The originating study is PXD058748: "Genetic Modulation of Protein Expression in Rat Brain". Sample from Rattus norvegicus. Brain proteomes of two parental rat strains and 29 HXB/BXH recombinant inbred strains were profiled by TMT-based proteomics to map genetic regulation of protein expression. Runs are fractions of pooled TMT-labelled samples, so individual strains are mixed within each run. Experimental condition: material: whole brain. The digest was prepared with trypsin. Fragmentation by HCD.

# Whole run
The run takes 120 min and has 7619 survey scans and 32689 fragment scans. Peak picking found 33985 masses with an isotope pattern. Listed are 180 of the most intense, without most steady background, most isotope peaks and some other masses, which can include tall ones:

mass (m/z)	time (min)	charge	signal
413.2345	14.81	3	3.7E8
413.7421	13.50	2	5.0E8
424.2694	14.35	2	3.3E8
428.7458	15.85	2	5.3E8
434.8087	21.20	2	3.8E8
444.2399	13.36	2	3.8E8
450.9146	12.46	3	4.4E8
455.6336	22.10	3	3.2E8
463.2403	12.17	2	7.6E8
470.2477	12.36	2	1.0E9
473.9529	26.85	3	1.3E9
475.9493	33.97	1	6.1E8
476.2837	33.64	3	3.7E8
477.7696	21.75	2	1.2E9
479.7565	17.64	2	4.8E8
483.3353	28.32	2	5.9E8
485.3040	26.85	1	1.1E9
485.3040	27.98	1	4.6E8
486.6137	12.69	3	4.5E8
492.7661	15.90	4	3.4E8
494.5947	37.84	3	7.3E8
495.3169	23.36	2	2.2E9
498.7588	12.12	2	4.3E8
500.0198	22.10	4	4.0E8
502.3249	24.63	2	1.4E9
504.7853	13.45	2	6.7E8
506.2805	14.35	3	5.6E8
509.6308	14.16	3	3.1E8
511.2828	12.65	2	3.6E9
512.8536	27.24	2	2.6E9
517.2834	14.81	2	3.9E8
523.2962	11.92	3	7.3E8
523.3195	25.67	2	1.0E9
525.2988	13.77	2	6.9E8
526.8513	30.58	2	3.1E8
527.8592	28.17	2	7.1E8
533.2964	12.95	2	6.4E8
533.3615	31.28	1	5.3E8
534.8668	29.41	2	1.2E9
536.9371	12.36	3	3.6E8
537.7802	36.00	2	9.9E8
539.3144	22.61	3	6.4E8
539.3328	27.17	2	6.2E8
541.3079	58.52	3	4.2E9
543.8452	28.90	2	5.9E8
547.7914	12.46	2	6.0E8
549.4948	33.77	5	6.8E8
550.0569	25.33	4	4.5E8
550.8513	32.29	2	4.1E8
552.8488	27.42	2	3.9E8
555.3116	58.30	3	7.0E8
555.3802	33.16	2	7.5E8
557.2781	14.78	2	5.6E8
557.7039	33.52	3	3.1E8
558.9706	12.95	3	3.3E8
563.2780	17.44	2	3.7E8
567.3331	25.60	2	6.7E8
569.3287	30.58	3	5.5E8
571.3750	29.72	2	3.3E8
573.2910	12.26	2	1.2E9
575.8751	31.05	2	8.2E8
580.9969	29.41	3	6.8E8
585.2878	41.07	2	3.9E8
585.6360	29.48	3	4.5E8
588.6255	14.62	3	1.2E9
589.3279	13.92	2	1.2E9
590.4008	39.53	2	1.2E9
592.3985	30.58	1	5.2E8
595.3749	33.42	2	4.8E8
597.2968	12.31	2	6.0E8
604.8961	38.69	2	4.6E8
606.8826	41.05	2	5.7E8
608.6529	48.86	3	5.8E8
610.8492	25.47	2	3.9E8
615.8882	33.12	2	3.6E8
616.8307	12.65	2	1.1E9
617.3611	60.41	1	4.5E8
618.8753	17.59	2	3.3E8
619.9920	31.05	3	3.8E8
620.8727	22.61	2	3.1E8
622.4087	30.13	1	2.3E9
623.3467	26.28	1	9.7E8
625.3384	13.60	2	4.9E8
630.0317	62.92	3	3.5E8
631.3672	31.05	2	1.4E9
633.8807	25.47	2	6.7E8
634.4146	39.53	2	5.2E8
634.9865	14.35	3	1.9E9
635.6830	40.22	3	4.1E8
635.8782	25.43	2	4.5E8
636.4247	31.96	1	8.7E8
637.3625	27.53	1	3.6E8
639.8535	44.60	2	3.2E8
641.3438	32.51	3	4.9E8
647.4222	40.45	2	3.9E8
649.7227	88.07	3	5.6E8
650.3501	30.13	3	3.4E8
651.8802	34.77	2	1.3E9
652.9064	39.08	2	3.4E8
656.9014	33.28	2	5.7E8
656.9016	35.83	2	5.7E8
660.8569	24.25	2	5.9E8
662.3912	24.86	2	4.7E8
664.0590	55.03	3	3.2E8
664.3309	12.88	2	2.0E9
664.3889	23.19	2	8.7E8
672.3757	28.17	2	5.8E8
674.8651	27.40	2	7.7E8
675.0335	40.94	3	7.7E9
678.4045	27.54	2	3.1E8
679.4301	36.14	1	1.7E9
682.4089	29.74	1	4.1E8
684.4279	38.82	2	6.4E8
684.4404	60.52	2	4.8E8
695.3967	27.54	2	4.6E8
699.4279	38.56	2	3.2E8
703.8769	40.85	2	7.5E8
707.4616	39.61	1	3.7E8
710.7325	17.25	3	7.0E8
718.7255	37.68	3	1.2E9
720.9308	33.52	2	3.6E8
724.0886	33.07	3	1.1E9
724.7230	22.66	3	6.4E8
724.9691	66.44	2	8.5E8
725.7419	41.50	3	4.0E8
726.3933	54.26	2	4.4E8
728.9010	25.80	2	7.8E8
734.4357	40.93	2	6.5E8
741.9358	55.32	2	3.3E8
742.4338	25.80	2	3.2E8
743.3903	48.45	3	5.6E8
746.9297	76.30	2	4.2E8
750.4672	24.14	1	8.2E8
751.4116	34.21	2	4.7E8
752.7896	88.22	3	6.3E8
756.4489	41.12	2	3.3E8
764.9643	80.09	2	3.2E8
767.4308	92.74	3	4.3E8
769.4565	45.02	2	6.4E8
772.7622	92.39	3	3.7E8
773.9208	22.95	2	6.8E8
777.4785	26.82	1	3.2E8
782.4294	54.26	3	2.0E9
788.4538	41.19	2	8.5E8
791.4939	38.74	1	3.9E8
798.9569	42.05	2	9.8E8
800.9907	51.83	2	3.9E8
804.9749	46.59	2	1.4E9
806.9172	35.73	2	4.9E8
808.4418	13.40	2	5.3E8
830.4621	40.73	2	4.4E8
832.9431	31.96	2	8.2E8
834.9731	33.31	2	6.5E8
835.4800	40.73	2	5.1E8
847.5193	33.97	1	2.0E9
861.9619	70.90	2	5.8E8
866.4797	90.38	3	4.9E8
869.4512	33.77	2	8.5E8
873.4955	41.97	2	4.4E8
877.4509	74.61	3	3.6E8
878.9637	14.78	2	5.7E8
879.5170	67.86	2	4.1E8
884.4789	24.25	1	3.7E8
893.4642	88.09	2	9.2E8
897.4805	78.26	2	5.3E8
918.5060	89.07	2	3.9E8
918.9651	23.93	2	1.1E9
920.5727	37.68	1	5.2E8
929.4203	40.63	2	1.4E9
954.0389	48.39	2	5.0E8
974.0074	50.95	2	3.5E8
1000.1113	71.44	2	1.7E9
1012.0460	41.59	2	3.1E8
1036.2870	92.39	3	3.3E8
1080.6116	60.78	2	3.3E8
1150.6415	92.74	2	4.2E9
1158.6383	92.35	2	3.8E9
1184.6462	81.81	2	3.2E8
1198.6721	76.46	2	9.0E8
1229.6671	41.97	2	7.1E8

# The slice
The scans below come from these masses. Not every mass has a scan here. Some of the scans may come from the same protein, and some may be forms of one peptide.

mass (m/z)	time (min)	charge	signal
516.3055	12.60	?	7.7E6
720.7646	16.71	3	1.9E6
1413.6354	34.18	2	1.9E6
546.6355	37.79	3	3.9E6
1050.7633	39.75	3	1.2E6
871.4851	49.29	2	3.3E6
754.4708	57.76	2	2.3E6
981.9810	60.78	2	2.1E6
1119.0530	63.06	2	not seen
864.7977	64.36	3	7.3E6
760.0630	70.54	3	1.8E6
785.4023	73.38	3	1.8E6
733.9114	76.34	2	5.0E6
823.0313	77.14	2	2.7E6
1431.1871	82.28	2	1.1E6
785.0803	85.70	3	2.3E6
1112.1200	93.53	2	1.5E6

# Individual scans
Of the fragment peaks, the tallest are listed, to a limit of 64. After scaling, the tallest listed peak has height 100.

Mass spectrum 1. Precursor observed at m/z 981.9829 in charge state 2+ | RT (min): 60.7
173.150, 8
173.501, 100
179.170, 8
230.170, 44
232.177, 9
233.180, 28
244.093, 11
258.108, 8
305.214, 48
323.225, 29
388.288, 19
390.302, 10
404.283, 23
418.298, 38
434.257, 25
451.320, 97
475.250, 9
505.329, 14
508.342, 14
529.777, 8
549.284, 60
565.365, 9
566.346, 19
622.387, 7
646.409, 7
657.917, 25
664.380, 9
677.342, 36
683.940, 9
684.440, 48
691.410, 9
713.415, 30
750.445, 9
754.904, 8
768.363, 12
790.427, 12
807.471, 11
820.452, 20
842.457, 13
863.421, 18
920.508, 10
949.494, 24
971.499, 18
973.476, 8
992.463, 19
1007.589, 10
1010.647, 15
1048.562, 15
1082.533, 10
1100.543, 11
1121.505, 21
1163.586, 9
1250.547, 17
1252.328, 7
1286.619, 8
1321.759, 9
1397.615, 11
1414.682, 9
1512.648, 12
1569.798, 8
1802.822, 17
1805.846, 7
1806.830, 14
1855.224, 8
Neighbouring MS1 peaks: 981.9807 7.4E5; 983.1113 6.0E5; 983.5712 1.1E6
Potential peptides:
#1 [+304.2071]-EDQWEEEFDK[+304.2071] | confident, 99%
From: Tetratricopeptide repeat domain 4 (Ttc4, A0A8I5ZKD6)
Peak assignments:
| m/z | ion |
|---|---|
| 305.214 | intact tag |
| 434.257 | b1 |
| 451.320 | y1 |
| 549.284 | b2 |
| 566.346 | y2 |
| 677.342 | b3 |
| 713.415 | y3 |
| 842.457 | y4 |
| 863.421 | b4 |
| 971.499 | y5 |
| 973.476 | parent-NH3++ |
| 992.463 | b5 |
| 1082.533 | y6-H2O |
| 1100.543 | y6 |
| 1121.505 | b6 |
| 1250.547 | b7 |
| 1286.619 | y7 |
| 1397.615 | b8 |
| 1414.682 | y8 |
| 1512.648 | b9 |

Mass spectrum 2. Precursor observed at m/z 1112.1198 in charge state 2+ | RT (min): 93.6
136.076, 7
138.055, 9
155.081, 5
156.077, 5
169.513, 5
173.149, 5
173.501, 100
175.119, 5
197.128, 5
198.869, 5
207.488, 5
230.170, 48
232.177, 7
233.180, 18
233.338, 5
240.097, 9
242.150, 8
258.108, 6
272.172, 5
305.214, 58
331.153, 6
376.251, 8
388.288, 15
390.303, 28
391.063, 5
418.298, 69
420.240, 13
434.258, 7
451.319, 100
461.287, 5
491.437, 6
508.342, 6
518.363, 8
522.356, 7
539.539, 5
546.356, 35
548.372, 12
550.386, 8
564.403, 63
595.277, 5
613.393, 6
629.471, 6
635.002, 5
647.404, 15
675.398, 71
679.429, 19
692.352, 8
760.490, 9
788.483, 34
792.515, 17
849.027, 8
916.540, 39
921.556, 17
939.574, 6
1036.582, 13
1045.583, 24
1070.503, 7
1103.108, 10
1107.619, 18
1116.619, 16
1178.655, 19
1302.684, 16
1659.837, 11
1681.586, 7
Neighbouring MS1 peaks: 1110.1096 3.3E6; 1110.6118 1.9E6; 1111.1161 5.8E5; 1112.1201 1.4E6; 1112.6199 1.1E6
Potential peptides:
#1 [+304.2071]-LQELQEAADELDLK[+304.2071] | confident, 99%
From: Dystrophin (Dmd, P11530)
Peak assignments:
| m/z | ion |
|---|---|
| 240.097 | QE-H2O internal |
| 242.150 | LQ internal |
| 258.108 | QE internal |
| 305.214 | intact tag |
| 390.303 | a1 |
| 418.298 | b1 |
| 451.319 | y1 |
| 518.363 | a2 |
| 546.356 | b2 |
| 564.403 | y2 |
| 647.404 | a3 |
| 675.398 | b3 |
| 679.429 | y3 |
| 760.490 | a4 |
| 788.483 | b4 |
| 792.515 | y4 |
| 916.540 | b5 |
| 921.556 | y5 |
| 1036.582 | y6 |
| 1045.583 | b6 |
| 1103.108 | parent-H2O++ |
| 1107.619 | y7 |
| 1116.619 | b7 |
| 1178.655 | y8 |
| 1302.684 | b9 |
| 1659.837 | b12 |

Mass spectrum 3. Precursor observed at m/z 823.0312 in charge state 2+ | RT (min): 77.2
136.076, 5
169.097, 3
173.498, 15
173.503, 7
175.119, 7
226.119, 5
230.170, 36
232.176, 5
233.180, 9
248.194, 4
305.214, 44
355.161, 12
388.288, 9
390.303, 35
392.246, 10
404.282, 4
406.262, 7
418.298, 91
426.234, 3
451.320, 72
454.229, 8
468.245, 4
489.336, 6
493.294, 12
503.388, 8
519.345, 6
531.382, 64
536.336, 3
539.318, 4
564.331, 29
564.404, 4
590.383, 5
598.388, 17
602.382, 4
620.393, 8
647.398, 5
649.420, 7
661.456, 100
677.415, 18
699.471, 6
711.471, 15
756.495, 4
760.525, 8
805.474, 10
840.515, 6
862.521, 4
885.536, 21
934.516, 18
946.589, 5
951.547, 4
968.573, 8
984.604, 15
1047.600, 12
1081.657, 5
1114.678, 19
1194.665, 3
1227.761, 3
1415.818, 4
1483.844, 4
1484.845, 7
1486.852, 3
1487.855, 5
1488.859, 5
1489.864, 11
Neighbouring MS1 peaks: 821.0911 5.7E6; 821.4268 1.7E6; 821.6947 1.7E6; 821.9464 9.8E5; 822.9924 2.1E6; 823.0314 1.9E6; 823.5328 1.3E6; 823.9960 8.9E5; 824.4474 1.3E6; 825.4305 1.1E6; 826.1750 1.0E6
Potential peptides:
#1 [+304.2071]-ILPAGEVPLK[+304.2071] | confident, 99%
From: von Willebrand factor A domain-containing protein 8 (Vwa8, A0A0G2K3W1)
Peak assignments:
| m/z | ion |
|---|---|
| 169.097 | PA internal |
| 226.119 | PAG internal |
| 305.214 | intact tag |
| 355.161 | PAGE internal |
| 390.303 | a1 |
| 418.298 | b1 |
| 451.320 | y1 |
| 454.229 | PAGEV internal |
| 503.388 | a2 |
| 531.382 | b2 |
| 564.404 | y2 |
| 661.456 | y3 |
| 699.471 | b4 |
| 756.495 | b5 |
| 760.525 | y4 |
| 885.536 | b6 |
| 946.589 | y6 |
| 984.604 | b7 |
| 1081.657 | b8 |
| 1114.678 | y8 |
| 1227.761 | y9 |

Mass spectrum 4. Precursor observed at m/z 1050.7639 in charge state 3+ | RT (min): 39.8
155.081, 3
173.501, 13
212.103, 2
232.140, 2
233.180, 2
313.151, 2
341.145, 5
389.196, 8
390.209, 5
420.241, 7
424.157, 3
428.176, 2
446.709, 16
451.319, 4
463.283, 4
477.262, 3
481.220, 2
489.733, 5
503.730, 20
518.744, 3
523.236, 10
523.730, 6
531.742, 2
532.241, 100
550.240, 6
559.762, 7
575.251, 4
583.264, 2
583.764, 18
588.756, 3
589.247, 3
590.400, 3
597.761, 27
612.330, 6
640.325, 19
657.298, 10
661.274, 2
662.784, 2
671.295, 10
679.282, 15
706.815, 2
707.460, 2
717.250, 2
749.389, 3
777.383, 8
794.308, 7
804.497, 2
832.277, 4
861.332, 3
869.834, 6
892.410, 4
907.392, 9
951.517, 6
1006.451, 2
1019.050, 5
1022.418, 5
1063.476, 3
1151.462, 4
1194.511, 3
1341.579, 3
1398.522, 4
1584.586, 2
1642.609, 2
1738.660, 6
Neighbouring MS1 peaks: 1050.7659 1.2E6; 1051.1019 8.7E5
Potential peptides:
#1 [+304.2071]-DGYHDNGMFAPGGESC[+57.0215]EDIDEC[+57.0215]GTGR | confident, 99%
From: Protein kinase C-binding protein NELL2 (Nell2, Q62918)
Peak assignments:
| m/z | ion |
|---|---|
| 155.081 | PG internal |
| 212.103 | PGG internal |
| 232.140 | y2 |
| 341.145 | PGGE internal |
| 389.196 | b4++ |
| 390.209 | y4 |
| 420.241 | b1 |
| 424.157 | HDNG internal |
| 428.176 | PGGES internal |
| 446.709 | b5++ |
| 477.262 | b2 |
| 503.730 | b6++ |
| 523.236 | b7-H2O++ |
| 523.730 | b7-NH3++ |
| 532.241 | b7++ |
| 550.240 | y5 |
| 588.756 | b8-H2O++ |
| 589.247 | b8-NH3++ |
| 597.761 | b8++ |
| 612.330 | a3 |
| 640.325 | b3 |
| 661.274 | y6-H2O |
| 662.784 | b9-NH3++ |
| 671.295 | b9++ |
| 679.282 | y6 |
| 706.815 | b10++ |
| 749.389 | a4 |
| 777.383 | b4 |
| 794.308 | y7 |
| 869.834 | y16++ |
| 892.410 | b5 |
| 907.392 | y8 |
| 1006.451 | b6 |
| 1022.418 | y9 |
| 1063.476 | b7 |
| 1151.462 | y10 |
| 1194.511 | b8 |
| 1341.579 | b9 |
| 1398.522 | y12 |
| 1584.586 | y14 |
| 1738.660 | y16 |

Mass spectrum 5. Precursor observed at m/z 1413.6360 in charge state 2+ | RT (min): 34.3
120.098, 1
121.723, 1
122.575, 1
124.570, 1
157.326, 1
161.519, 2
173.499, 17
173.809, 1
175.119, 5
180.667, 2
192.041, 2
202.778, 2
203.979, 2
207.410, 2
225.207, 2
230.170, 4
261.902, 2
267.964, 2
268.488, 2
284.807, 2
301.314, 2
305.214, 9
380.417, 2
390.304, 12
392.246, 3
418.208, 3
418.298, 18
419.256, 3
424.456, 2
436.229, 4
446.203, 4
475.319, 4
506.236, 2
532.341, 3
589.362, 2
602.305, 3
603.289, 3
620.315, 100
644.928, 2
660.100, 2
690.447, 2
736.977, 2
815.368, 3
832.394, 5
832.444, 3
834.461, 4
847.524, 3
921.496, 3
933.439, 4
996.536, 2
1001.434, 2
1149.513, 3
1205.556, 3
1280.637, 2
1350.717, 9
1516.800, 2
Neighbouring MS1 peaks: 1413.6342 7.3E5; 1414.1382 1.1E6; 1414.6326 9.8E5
Potential peptides:
#1 [+304.2071]-IGGGGGEEEDSQQESETPDPSGGFR | confident, 99%
From: Serine/threonine-protein kinase Nek9 (Nek9, A0A8I6AQL7)
Peak assignments:
| m/z | ion |
|---|---|
| 175.119 | y1 |
| 305.214 | intact tag |
| 390.304 | a1 |
| 418.298 | b1 |
| 436.229 | y4 |
| 446.203 | PSGGF internal |
| 475.319 | b2 |
| 506.236 | y5-NH3 |
| 532.341 | b3 |
| 589.362 | b4 |
| 602.305 | y6-H2O |
| 603.289 | y6-NH3 |
| 620.315 | y6 |
| 815.368 | y8-NH3 |
| 832.394 | y8 |
| 832.444 | b7 |
| 933.439 | y9 |
| 1149.513 | y11 |
| 1205.556 | b10 |

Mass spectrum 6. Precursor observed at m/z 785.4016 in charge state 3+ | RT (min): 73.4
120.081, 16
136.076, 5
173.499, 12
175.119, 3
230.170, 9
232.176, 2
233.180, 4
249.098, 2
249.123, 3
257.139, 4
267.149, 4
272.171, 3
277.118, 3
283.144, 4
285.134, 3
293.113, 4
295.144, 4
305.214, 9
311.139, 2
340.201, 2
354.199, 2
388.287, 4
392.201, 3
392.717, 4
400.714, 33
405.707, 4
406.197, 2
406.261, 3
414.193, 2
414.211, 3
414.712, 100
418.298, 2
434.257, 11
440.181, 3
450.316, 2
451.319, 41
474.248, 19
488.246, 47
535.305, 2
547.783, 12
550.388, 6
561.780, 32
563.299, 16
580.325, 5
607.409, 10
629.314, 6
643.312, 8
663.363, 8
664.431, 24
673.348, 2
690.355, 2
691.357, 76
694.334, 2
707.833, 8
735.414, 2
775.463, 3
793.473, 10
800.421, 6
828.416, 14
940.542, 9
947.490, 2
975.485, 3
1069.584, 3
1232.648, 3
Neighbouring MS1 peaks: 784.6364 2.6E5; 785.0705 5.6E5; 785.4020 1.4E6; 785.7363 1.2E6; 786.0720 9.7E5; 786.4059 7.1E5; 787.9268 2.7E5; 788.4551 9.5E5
Potential peptides:
#1 [+304.2071]-EEQHFFYEFEGGVK[+304.2071] | confident, 99%
From: Tetratricopeptide repeat protein 39B (Ttc39b, D3ZC96)
Peak assignments:
| m/z | ion |
|---|---|
| 120.081 | immonium F |
| 136.076 | immonium Y |
| 249.123 | EF-CO internal |
| 257.139 | HF-CO internal |
| 267.149 | FF-CO internal |
| 277.118 | EF internal |
| 283.144 | FY-CO internal |
| 285.134 | HF internal |
| 293.113 | YE internal |
| 295.144 | FF internal |
| 305.214 | intact tag |
| 311.139 | FY internal |
| 405.707 | b4-H2O++ |
| 406.197 | b4-NH3++ |
| 406.261 | a1 |
| 414.712 | b4++ |
| 434.257 | b1 |
| 440.181 | FYE internal |
| 451.319 | y1 |
| 488.246 | b5++ |
| 550.388 | y2 |
| 561.780 | b6++ |
| 563.299 | b2 |
| 607.409 | y3 |
| 643.312 | b7++ |
| 663.363 | a3 |
| 664.431 | y4 |
| 673.348 | b3-H2O |
| 690.355 | y9++ |
| 691.357 | b3 |
| 707.833 | b8++ |
| 775.463 | y5-H2O |
| 793.473 | y5 |
| 800.421 | a4 |
| 828.416 | b4 |
| 940.542 | y6 |
| 947.490 | a5 |
| 975.485 | b5 |
| 1069.584 | y7 |
| 1232.648 | y8 |

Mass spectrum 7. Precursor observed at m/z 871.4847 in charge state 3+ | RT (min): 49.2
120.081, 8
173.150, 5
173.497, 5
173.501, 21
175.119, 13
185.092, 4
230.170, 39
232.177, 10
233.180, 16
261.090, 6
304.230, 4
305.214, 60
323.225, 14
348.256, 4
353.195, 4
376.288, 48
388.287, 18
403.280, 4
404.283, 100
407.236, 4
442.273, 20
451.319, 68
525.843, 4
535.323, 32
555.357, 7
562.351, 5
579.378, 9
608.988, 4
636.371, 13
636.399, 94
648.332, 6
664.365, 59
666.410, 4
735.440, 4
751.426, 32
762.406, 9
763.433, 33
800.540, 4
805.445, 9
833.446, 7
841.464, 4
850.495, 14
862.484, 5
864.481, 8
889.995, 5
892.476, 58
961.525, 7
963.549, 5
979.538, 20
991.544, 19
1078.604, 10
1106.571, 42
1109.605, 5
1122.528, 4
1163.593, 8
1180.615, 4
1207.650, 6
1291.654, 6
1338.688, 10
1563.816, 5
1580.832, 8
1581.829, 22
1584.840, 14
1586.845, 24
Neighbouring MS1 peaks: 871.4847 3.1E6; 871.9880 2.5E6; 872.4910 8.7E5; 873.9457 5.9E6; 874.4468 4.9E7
Potential peptides:
#1 [+304.2071]-HLFNYVHSNFIRNSQK[+304.2071] | fairly confident, 90%
From: SANT and BTB domain regulator of class switch recombination (Sanbr, A1A5R8)
Peak assignments:
| m/z | ion |
|---|---|
| 120.081 | immonium F |
| 305.214 | intact tag |
| 442.273 | b1 |
| 451.319 | y1 |
| 555.357 | b2 |
| 562.351 | y2-NH3 |
| 579.378 | y2 |
| 666.410 | y3 |
| 763.433 | y4-NH3 |
| 961.525 | b5-H2O |
| 979.538 | b5 |
| 1078.604 | b6 |

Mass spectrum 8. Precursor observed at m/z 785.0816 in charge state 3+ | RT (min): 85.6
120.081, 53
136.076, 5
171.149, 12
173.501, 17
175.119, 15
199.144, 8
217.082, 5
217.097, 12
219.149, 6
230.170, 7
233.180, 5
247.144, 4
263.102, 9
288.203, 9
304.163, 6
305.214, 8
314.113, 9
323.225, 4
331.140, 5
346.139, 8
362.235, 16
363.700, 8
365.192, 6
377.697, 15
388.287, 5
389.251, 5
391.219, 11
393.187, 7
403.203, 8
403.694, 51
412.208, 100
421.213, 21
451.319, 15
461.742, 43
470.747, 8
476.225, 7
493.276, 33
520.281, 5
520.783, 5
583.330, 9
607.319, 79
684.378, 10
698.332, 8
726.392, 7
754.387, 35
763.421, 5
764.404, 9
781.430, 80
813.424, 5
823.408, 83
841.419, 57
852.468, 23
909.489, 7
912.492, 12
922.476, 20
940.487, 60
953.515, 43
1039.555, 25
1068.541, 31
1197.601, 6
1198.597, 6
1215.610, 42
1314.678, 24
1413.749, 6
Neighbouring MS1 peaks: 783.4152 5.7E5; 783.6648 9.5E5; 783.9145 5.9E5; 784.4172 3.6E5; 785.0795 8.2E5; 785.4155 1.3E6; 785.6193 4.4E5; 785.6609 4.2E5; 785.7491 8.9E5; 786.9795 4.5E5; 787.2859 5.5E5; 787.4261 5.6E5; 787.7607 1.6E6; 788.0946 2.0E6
Potential peptides:
#1 [+304.2071]-GMNFSVVVFDTAPTGHTLR | confident, 99%
From: ATPase Get3 (Get3, G3V9T7)
Peak assignments:
| m/z | ion |
|---|---|
| 120.081 | immonium F |
| 171.149 | VV-CO internal |
| 175.119 | y1 |
| 199.144 | VV internal |
| 217.082 | DT internal |
| 219.149 | VF-CO internal |
| 247.144 | VF internal |
| 263.102 | FD internal |
| 288.203 | y2 |
| 305.214 | intact tag |
| 362.235 | b1 |
| 389.251 | y3 |
| 391.219 | y7++ |
| 393.187 | PTGH internal |
| 493.276 | b2 |
| 583.330 | y5 |
| 607.319 | b3 |
| 684.378 | y6 |
| 726.392 | a4 |
| 754.387 | b4 |
| 763.421 | y7-H2O |
| 764.404 | y7-NH3 |
| 781.430 | y7 |
| 813.424 | a5 |
| 823.408 | b5-H2O |
| 841.419 | b5 |
| 852.468 | y8 |
| 912.492 | a6 |
| 922.476 | b6-H2O |
| 940.487 | b6 |
| 953.515 | y9 |
| 1039.555 | b7 |
| 1068.541 | y10 |
| 1197.601 | y11-H2O |
| 1198.597 | y11-H2O M+1 |
| 1215.610 | y11 |
| 1314.678 | y12 |
| 1413.749 | y13 |

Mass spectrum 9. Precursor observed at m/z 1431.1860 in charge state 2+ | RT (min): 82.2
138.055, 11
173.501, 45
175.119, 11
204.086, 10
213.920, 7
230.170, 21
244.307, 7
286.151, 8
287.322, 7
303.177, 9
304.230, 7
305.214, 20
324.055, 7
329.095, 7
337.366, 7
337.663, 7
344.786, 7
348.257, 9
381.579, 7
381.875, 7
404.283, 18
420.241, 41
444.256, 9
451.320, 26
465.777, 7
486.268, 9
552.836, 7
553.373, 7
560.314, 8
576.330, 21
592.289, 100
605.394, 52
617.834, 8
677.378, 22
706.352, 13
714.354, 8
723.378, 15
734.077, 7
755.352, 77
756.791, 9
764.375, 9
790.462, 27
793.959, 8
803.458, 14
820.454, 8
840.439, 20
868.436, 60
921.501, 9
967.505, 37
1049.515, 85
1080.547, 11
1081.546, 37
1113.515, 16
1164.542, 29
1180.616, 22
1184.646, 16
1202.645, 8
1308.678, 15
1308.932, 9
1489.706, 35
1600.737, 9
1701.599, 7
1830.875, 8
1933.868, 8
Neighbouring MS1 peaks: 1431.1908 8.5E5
Potential peptides:
#1 [+304.2071]-DGDYIVNVQPIDDGWM[+15.9949]YGTVQR | confident, 98%
From: Lasp-2 (Nebl, A6JM82)
Peak assignments:
| m/z | ion |
|---|---|
| 175.119 | y1 |
| 286.151 | y2-NH3 |
| 303.177 | y2 |
| 305.214 | intact tag |
| 420.241 | b1 |
| 486.268 | y4-NH3 |
| 560.314 | y5 |
| 592.289 | b3 |
| 706.352 | y6-NH3 |
| 723.378 | y6 |
| 755.352 | b4 |
| 840.439 | a5 |
| 868.436 | b5 |
| 967.505 | b6 |
| 1049.515 | y9-CH4SO |
| 1081.546 | b7 |
| 1113.515 | y9 |
| 1164.542 | y10-CH4SO |
| 1180.616 | b8 |
| 1308.678 | b9 |
| 1489.706 | y13-CH4SO |
| 1830.875 | y16-CH4SO |

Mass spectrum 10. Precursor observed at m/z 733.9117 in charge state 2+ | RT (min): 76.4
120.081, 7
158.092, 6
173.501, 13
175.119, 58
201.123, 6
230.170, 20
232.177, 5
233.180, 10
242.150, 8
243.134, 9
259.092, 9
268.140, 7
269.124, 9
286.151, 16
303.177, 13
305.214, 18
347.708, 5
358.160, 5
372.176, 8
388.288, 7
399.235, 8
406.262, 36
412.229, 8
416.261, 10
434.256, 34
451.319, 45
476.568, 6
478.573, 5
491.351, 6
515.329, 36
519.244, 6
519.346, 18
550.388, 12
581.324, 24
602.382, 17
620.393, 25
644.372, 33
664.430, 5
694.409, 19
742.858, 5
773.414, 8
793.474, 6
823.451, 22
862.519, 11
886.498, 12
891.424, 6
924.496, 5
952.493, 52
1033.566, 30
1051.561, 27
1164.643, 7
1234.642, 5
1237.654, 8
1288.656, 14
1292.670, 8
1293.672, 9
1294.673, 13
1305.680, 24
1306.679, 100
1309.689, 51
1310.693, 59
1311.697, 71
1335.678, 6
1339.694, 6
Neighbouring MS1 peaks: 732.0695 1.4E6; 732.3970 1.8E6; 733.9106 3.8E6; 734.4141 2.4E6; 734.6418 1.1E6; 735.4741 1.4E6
Potential peptides:
#1 [+304.2071]-EFLEEVIQR | confident, 99%
From: von Willebrand factor (Vwf, Q62935)
Peak assignments:
| m/z | ion |
|---|---|
| 120.081 | immonium F |
| 158.092 | y1-NH3 |
| 175.119 | y1 |
| 286.151 | y2-NH3 |
| 303.177 | y2 |
| 305.214 | intact tag |
| 358.160 | EEV internal |
| 372.176 | LEE internal |
| 399.235 | y3-NH3 |
| 406.262 | a1 |
| 416.261 | y3 |
| 434.256 | b1 |
| 515.329 | y4 |
| 519.244 | FLEE internal |
| 581.324 | b2 |
| 644.372 | y5 |
| 694.409 | b3 |
| 773.414 | y6 |
| 823.451 | b4 |
| 886.498 | y7 |
| 924.496 | a5 |
| 952.493 | b5 |
| 1033.566 | y8 |
| 1051.561 | b6 |
| 1164.643 | b7 |

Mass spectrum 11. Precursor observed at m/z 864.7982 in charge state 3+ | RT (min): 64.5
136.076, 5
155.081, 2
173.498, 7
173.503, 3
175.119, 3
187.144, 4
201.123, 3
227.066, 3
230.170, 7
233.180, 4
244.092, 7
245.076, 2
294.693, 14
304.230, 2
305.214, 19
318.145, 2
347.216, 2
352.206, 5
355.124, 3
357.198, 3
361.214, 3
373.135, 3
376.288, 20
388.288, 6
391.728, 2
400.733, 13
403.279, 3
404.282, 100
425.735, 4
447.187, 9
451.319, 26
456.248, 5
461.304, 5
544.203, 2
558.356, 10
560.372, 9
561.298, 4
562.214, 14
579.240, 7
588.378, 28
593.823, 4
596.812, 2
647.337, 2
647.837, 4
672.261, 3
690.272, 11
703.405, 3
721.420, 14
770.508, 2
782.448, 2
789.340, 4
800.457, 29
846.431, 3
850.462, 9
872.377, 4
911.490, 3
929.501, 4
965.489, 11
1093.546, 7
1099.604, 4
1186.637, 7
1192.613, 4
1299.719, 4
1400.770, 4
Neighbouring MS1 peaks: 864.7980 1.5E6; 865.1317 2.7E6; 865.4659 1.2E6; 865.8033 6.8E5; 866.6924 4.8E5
Potential peptides:
#1 [+304.2071]-VPGYEDQVTISGLEPDHK[+304.2071] | confident, 99%
From: Tenascin XB (Tnxb, A0A8I6AJ44)
Peak assignments:
| m/z | ion |
|---|---|
| 136.076 | immonium Y |
| 155.081 | PG internal |
| 201.123 | VT internal |
| 227.066 | ED-H2O internal |
| 244.092 | DQ internal |
| 245.076 | ED internal |
| 294.693 | y2++ |
| 305.214 | intact tag |
| 318.145 | PGY internal |
| 352.206 | y3++ |
| 355.124 | EDQ-H2O internal |
| 373.135 | EDQ internal |
| 376.288 | a1 |
| 391.728 | y4-H2O++ |
| 400.733 | y4++ |
| 404.282 | b1 |
| 447.187 | PGYE internal |
| 451.319 | y1 |
| 456.248 | y5-H2O++ |
| 558.356 | b3 |
| 562.214 | PGYED internal |
| 588.378 | y2 |
| 593.823 | y8++ |
| 690.272 | PGYEDQ internal |
| 703.405 | y3 |
| 721.420 | b4 |
| 782.448 | y4-H2O |
| 800.457 | y4 |
| 850.462 | b5 |
| 911.490 | y5-H2O |
| 929.501 | y5 |
| 965.489 | b6 |
| 1093.546 | b7 |
| 1099.604 | y7 |
| 1186.637 | y8 |
| 1192.613 | b8 |
| 1299.719 | y9 |
| 1400.770 | y10 |

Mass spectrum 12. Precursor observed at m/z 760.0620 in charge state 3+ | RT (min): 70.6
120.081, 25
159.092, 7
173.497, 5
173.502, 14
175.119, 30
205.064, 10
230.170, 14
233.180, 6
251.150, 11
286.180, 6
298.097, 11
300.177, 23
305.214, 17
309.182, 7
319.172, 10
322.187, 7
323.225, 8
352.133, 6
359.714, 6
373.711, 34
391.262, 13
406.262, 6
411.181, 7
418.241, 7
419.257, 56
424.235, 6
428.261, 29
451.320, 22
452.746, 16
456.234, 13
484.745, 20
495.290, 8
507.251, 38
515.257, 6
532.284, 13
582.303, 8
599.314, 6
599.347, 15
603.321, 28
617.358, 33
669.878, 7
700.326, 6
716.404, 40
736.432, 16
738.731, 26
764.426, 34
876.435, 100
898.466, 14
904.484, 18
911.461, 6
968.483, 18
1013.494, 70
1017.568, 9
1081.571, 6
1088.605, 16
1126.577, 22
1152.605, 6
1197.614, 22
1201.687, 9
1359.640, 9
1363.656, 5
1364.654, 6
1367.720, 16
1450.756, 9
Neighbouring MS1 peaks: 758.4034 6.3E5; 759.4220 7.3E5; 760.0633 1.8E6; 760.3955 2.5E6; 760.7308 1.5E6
Potential peptides:
#1 [+304.2071]-NPTFM[+15.9949]GLALHC[+57.0215]IANVGSR | confident, 99%
From: AP-2 complex subunit alpha-2 (Ap2a2, P18484)
Peak assignments:
| m/z | ion |
|---|---|
| 120.081 | immonium F |
| 175.119 | y1 |
| 205.064 | M[+15.9949]G internal |
| 251.150 | LH internal |
| 298.097 | HC[+57.0215] internal |
| 305.214 | intact tag |
| 319.172 | y3 |
| 322.187 | ALH internal |
| 352.133 | FM[+15.9949]G internal |
| 391.262 | a1 |
| 411.181 | LHC[+57.0215] internal |
| 418.241 | y4 |
| 419.257 | b1 |
| 507.251 | y9++ |
| 515.257 | y5-NH3 |
| 532.284 | y5 |
| 599.314 | y11++ |
| 599.347 | b3-H2O |
| 603.321 | y6 |
| 617.358 | b3 |
| 716.404 | y7 |
| 736.432 | a4 |
| 738.731 | parent-CH4SO+++ |
| 764.426 | b4 |
| 876.435 | y8 |
| 904.484 | b6-CH4SO |
| 911.461 | b5 |
| 968.483 | b6 |
| 1013.494 | y9 |
| 1017.568 | b7-CH4SO |
| 1081.571 | b7 |
| 1088.605 | b8-CH4SO |
| 1126.577 | y10 |
| 1152.605 | b8 |
| 1197.614 | y11 |
| 1201.687 | b9-CH4SO |
| 1367.720 | y13 |
| 1450.756 | y14-CH4SO |

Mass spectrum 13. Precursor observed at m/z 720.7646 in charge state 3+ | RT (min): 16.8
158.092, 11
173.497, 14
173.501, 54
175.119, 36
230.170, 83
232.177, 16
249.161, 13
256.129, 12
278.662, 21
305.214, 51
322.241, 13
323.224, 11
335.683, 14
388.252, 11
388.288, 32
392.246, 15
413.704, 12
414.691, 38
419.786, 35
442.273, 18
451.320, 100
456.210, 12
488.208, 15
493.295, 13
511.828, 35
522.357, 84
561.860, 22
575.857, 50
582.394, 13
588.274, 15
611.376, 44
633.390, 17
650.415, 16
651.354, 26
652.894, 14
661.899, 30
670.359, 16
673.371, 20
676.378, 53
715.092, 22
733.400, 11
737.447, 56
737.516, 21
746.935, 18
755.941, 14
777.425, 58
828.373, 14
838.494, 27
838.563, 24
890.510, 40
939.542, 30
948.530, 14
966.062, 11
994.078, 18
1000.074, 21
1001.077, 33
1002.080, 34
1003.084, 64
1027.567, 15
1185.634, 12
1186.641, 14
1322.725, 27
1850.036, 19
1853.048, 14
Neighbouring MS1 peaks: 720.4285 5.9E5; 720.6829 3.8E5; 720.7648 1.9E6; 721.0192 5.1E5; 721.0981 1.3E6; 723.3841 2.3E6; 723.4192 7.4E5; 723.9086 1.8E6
Potential peptides:
#1 [+304.2071]-K[+304.2071]TPSQATTSQAK[+304.2071] | confident, 99%
From: Leukocyte receptor cluster member 4 (Mboat7, B5DFK0)
Peak assignments:
| m/z | ion |
|---|---|
| 305.214 | intact tag |
| 419.786 | b2++ |
| 451.320 | y1 |
| 511.828 | b4++ |
| 522.357 | y2 |
| 575.857 | b5++ |
| 611.376 | b6++ |
| 633.390 | y3-NH3 |
| 650.415 | y3 |
| 652.894 | b7-H2O++ |
| 661.899 | b7++ |
| 715.092 | parent-NH3+++ |
| 737.447 | y4 |
| 737.516 | b1 |
| 746.935 | b9-H2O++ |
| 755.941 | b9++ |
| 838.494 | y5 |
| 838.563 | b2 |
| 939.542 | y6 |
| 1322.725 | y10 |
Likely co-fragmented peptide: [+304.2071]-HNNC[+57.0215]M[+15.9949]ASHLTPAVYAR [z=3] - y1 175.119, b3 670.359, y6 676.378, y7 777.425, y8 890.510, y9 1027.567, y11 1185.634

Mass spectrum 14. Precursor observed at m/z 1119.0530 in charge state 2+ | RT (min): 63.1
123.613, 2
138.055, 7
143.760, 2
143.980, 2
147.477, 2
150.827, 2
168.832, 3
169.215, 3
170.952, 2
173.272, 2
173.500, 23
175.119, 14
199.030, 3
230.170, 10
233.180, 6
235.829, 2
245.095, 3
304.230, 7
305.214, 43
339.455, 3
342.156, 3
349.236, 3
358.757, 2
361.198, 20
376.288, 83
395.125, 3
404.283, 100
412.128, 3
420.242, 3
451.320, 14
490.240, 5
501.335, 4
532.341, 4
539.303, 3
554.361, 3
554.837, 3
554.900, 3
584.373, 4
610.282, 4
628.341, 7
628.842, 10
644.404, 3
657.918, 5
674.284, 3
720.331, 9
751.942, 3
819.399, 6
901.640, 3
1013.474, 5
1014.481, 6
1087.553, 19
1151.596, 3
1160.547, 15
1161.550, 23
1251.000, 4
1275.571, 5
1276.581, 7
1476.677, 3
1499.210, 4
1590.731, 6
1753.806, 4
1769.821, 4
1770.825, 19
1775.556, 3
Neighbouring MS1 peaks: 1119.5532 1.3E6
Potential peptides:
#1 [+304.2071]-VPM[+15.9949]NTVDFGHVTEEWR | confident, 99%
From: Synaptotagmin-1 (Syt1, P21707)
Peak assignments:
| m/z | ion |
|---|---|
| 175.119 | y1 |
| 245.095 | PM[+15.9949] internal |
| 305.214 | intact tag |
| 342.156 | FGH internal |
| 361.198 | y2 |
| 376.288 | a1 |
| 404.283 | b1 |
| 490.240 | y3 |
| 501.335 | b2 |
| 584.373 | b3-CH4SO |
| 674.284 | PM[+15.9949]NTVD internal |
| 720.331 | y5 |
| 819.399 | y6 |
| 1013.474 | y8 |
| 1160.547 | y9 |
| 1275.571 | y10 |
| 1276.581 | y10 M+1 |
| 1769.821 | y15-CH4SO |

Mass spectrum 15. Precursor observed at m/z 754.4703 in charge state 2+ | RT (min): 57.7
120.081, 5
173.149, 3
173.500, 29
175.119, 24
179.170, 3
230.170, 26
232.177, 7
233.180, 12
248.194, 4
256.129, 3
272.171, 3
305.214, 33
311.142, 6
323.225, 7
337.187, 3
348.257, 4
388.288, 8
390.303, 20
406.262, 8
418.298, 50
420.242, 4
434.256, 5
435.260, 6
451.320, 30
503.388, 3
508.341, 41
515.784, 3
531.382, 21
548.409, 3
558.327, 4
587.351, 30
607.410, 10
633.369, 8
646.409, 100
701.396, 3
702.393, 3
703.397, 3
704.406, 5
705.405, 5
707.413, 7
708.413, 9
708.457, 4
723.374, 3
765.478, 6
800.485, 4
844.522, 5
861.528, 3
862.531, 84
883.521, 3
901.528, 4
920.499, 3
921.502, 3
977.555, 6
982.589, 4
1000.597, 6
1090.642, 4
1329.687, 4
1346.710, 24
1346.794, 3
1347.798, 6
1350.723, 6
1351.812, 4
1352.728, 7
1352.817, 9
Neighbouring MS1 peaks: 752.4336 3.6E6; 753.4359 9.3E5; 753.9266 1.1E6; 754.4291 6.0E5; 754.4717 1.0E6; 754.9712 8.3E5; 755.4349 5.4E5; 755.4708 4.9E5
Potential peptides:
#1 [+304.2071]-LLDPGTVGK[+304.2071] | confident, 99%
From: U8 snoRNA-decapping enzyme (Nudt16, G3V7P6)
Peak assignments:
| m/z | ion |
|---|---|
| 256.129 | PGT internal |
| 305.214 | intact tag |
| 390.303 | a1 |
| 418.298 | b1 |
| 451.320 | y1 |
| 503.388 | a2 |
| 508.341 | y2 |
| 531.382 | b2 |
| 607.410 | y3 |
| 646.409 | b3 |
| 708.457 | y4 |
| 765.478 | y5 |
| 800.485 | b5 |
| 844.522 | y6-H2O |
| 862.531 | y6 |
| 883.521 | b6-H2O |
| 901.528 | b6 |
| 977.555 | y7 |
| 982.589 | b7-H2O |
| 1000.597 | b7 |
| 1090.642 | y8 |

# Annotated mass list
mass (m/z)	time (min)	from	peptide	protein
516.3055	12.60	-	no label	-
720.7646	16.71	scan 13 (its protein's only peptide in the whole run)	[+304.2071]-K[+304.2071]TPSQATTSQAK[+304.2071]	Mboat7 (rests on one peptide)
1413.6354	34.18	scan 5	[+304.2071]-IGGGGGEEEDSQQESETPDPSGGFR	Nek9
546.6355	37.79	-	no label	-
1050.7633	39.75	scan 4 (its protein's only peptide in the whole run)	[+304.2071]-DGYHDNGMFAPGGESC[+57.0215]EDIDEC[+57.0215]GTGR	Nell2 (rests on one peptide)
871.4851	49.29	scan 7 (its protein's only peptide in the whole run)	[+304.2071]-HLFNYVHSNFIRNSQK[+304.2071]	Sanbr (rests on one peptide)
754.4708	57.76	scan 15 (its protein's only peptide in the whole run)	[+304.2071]-LLDPGTVGK[+304.2071]	Nudt16 (rests on one peptide)
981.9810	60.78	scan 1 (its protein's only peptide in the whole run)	[+304.2071]-EDQWEEEFDK[+304.2071]	Ttc4 (rests on one peptide)
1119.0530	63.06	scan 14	[+304.2071]-VPM[+15.9949]NTVDFGHVTEEWR	Syt1
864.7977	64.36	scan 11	[+304.2071]-VPGYEDQVTISGLEPDHK[+304.2071]	Tnxb
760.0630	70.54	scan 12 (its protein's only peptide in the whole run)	[+304.2071]-NPTFM[+15.9949]GLALHC[+57.0215]IANVGSR	Ap2a2 (rests on one peptide)
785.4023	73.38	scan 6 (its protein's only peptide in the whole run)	[+304.2071]-EEQHFFYEFEGGVK[+304.2071]	Ttc39b (rests on one peptide)
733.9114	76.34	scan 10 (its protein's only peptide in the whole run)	[+304.2071]-EFLEEVIQR	Vwf (rests on one peptide)
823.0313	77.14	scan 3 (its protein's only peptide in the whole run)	[+304.2071]-ILPAGEVPLK[+304.2071]	Vwa8 (rests on one peptide)
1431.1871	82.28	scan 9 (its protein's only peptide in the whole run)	[+304.2071]-DGDYIVNVQPIDDGWM[+15.9949]YGTVQR	Nebl (rests on one peptide)
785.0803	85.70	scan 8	[+304.2071]-GMNFSVVVFDTAPTGHTLR	Get3
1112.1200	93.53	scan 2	[+304.2071]-LQELQEAADELDLK[+304.2071]	Dmd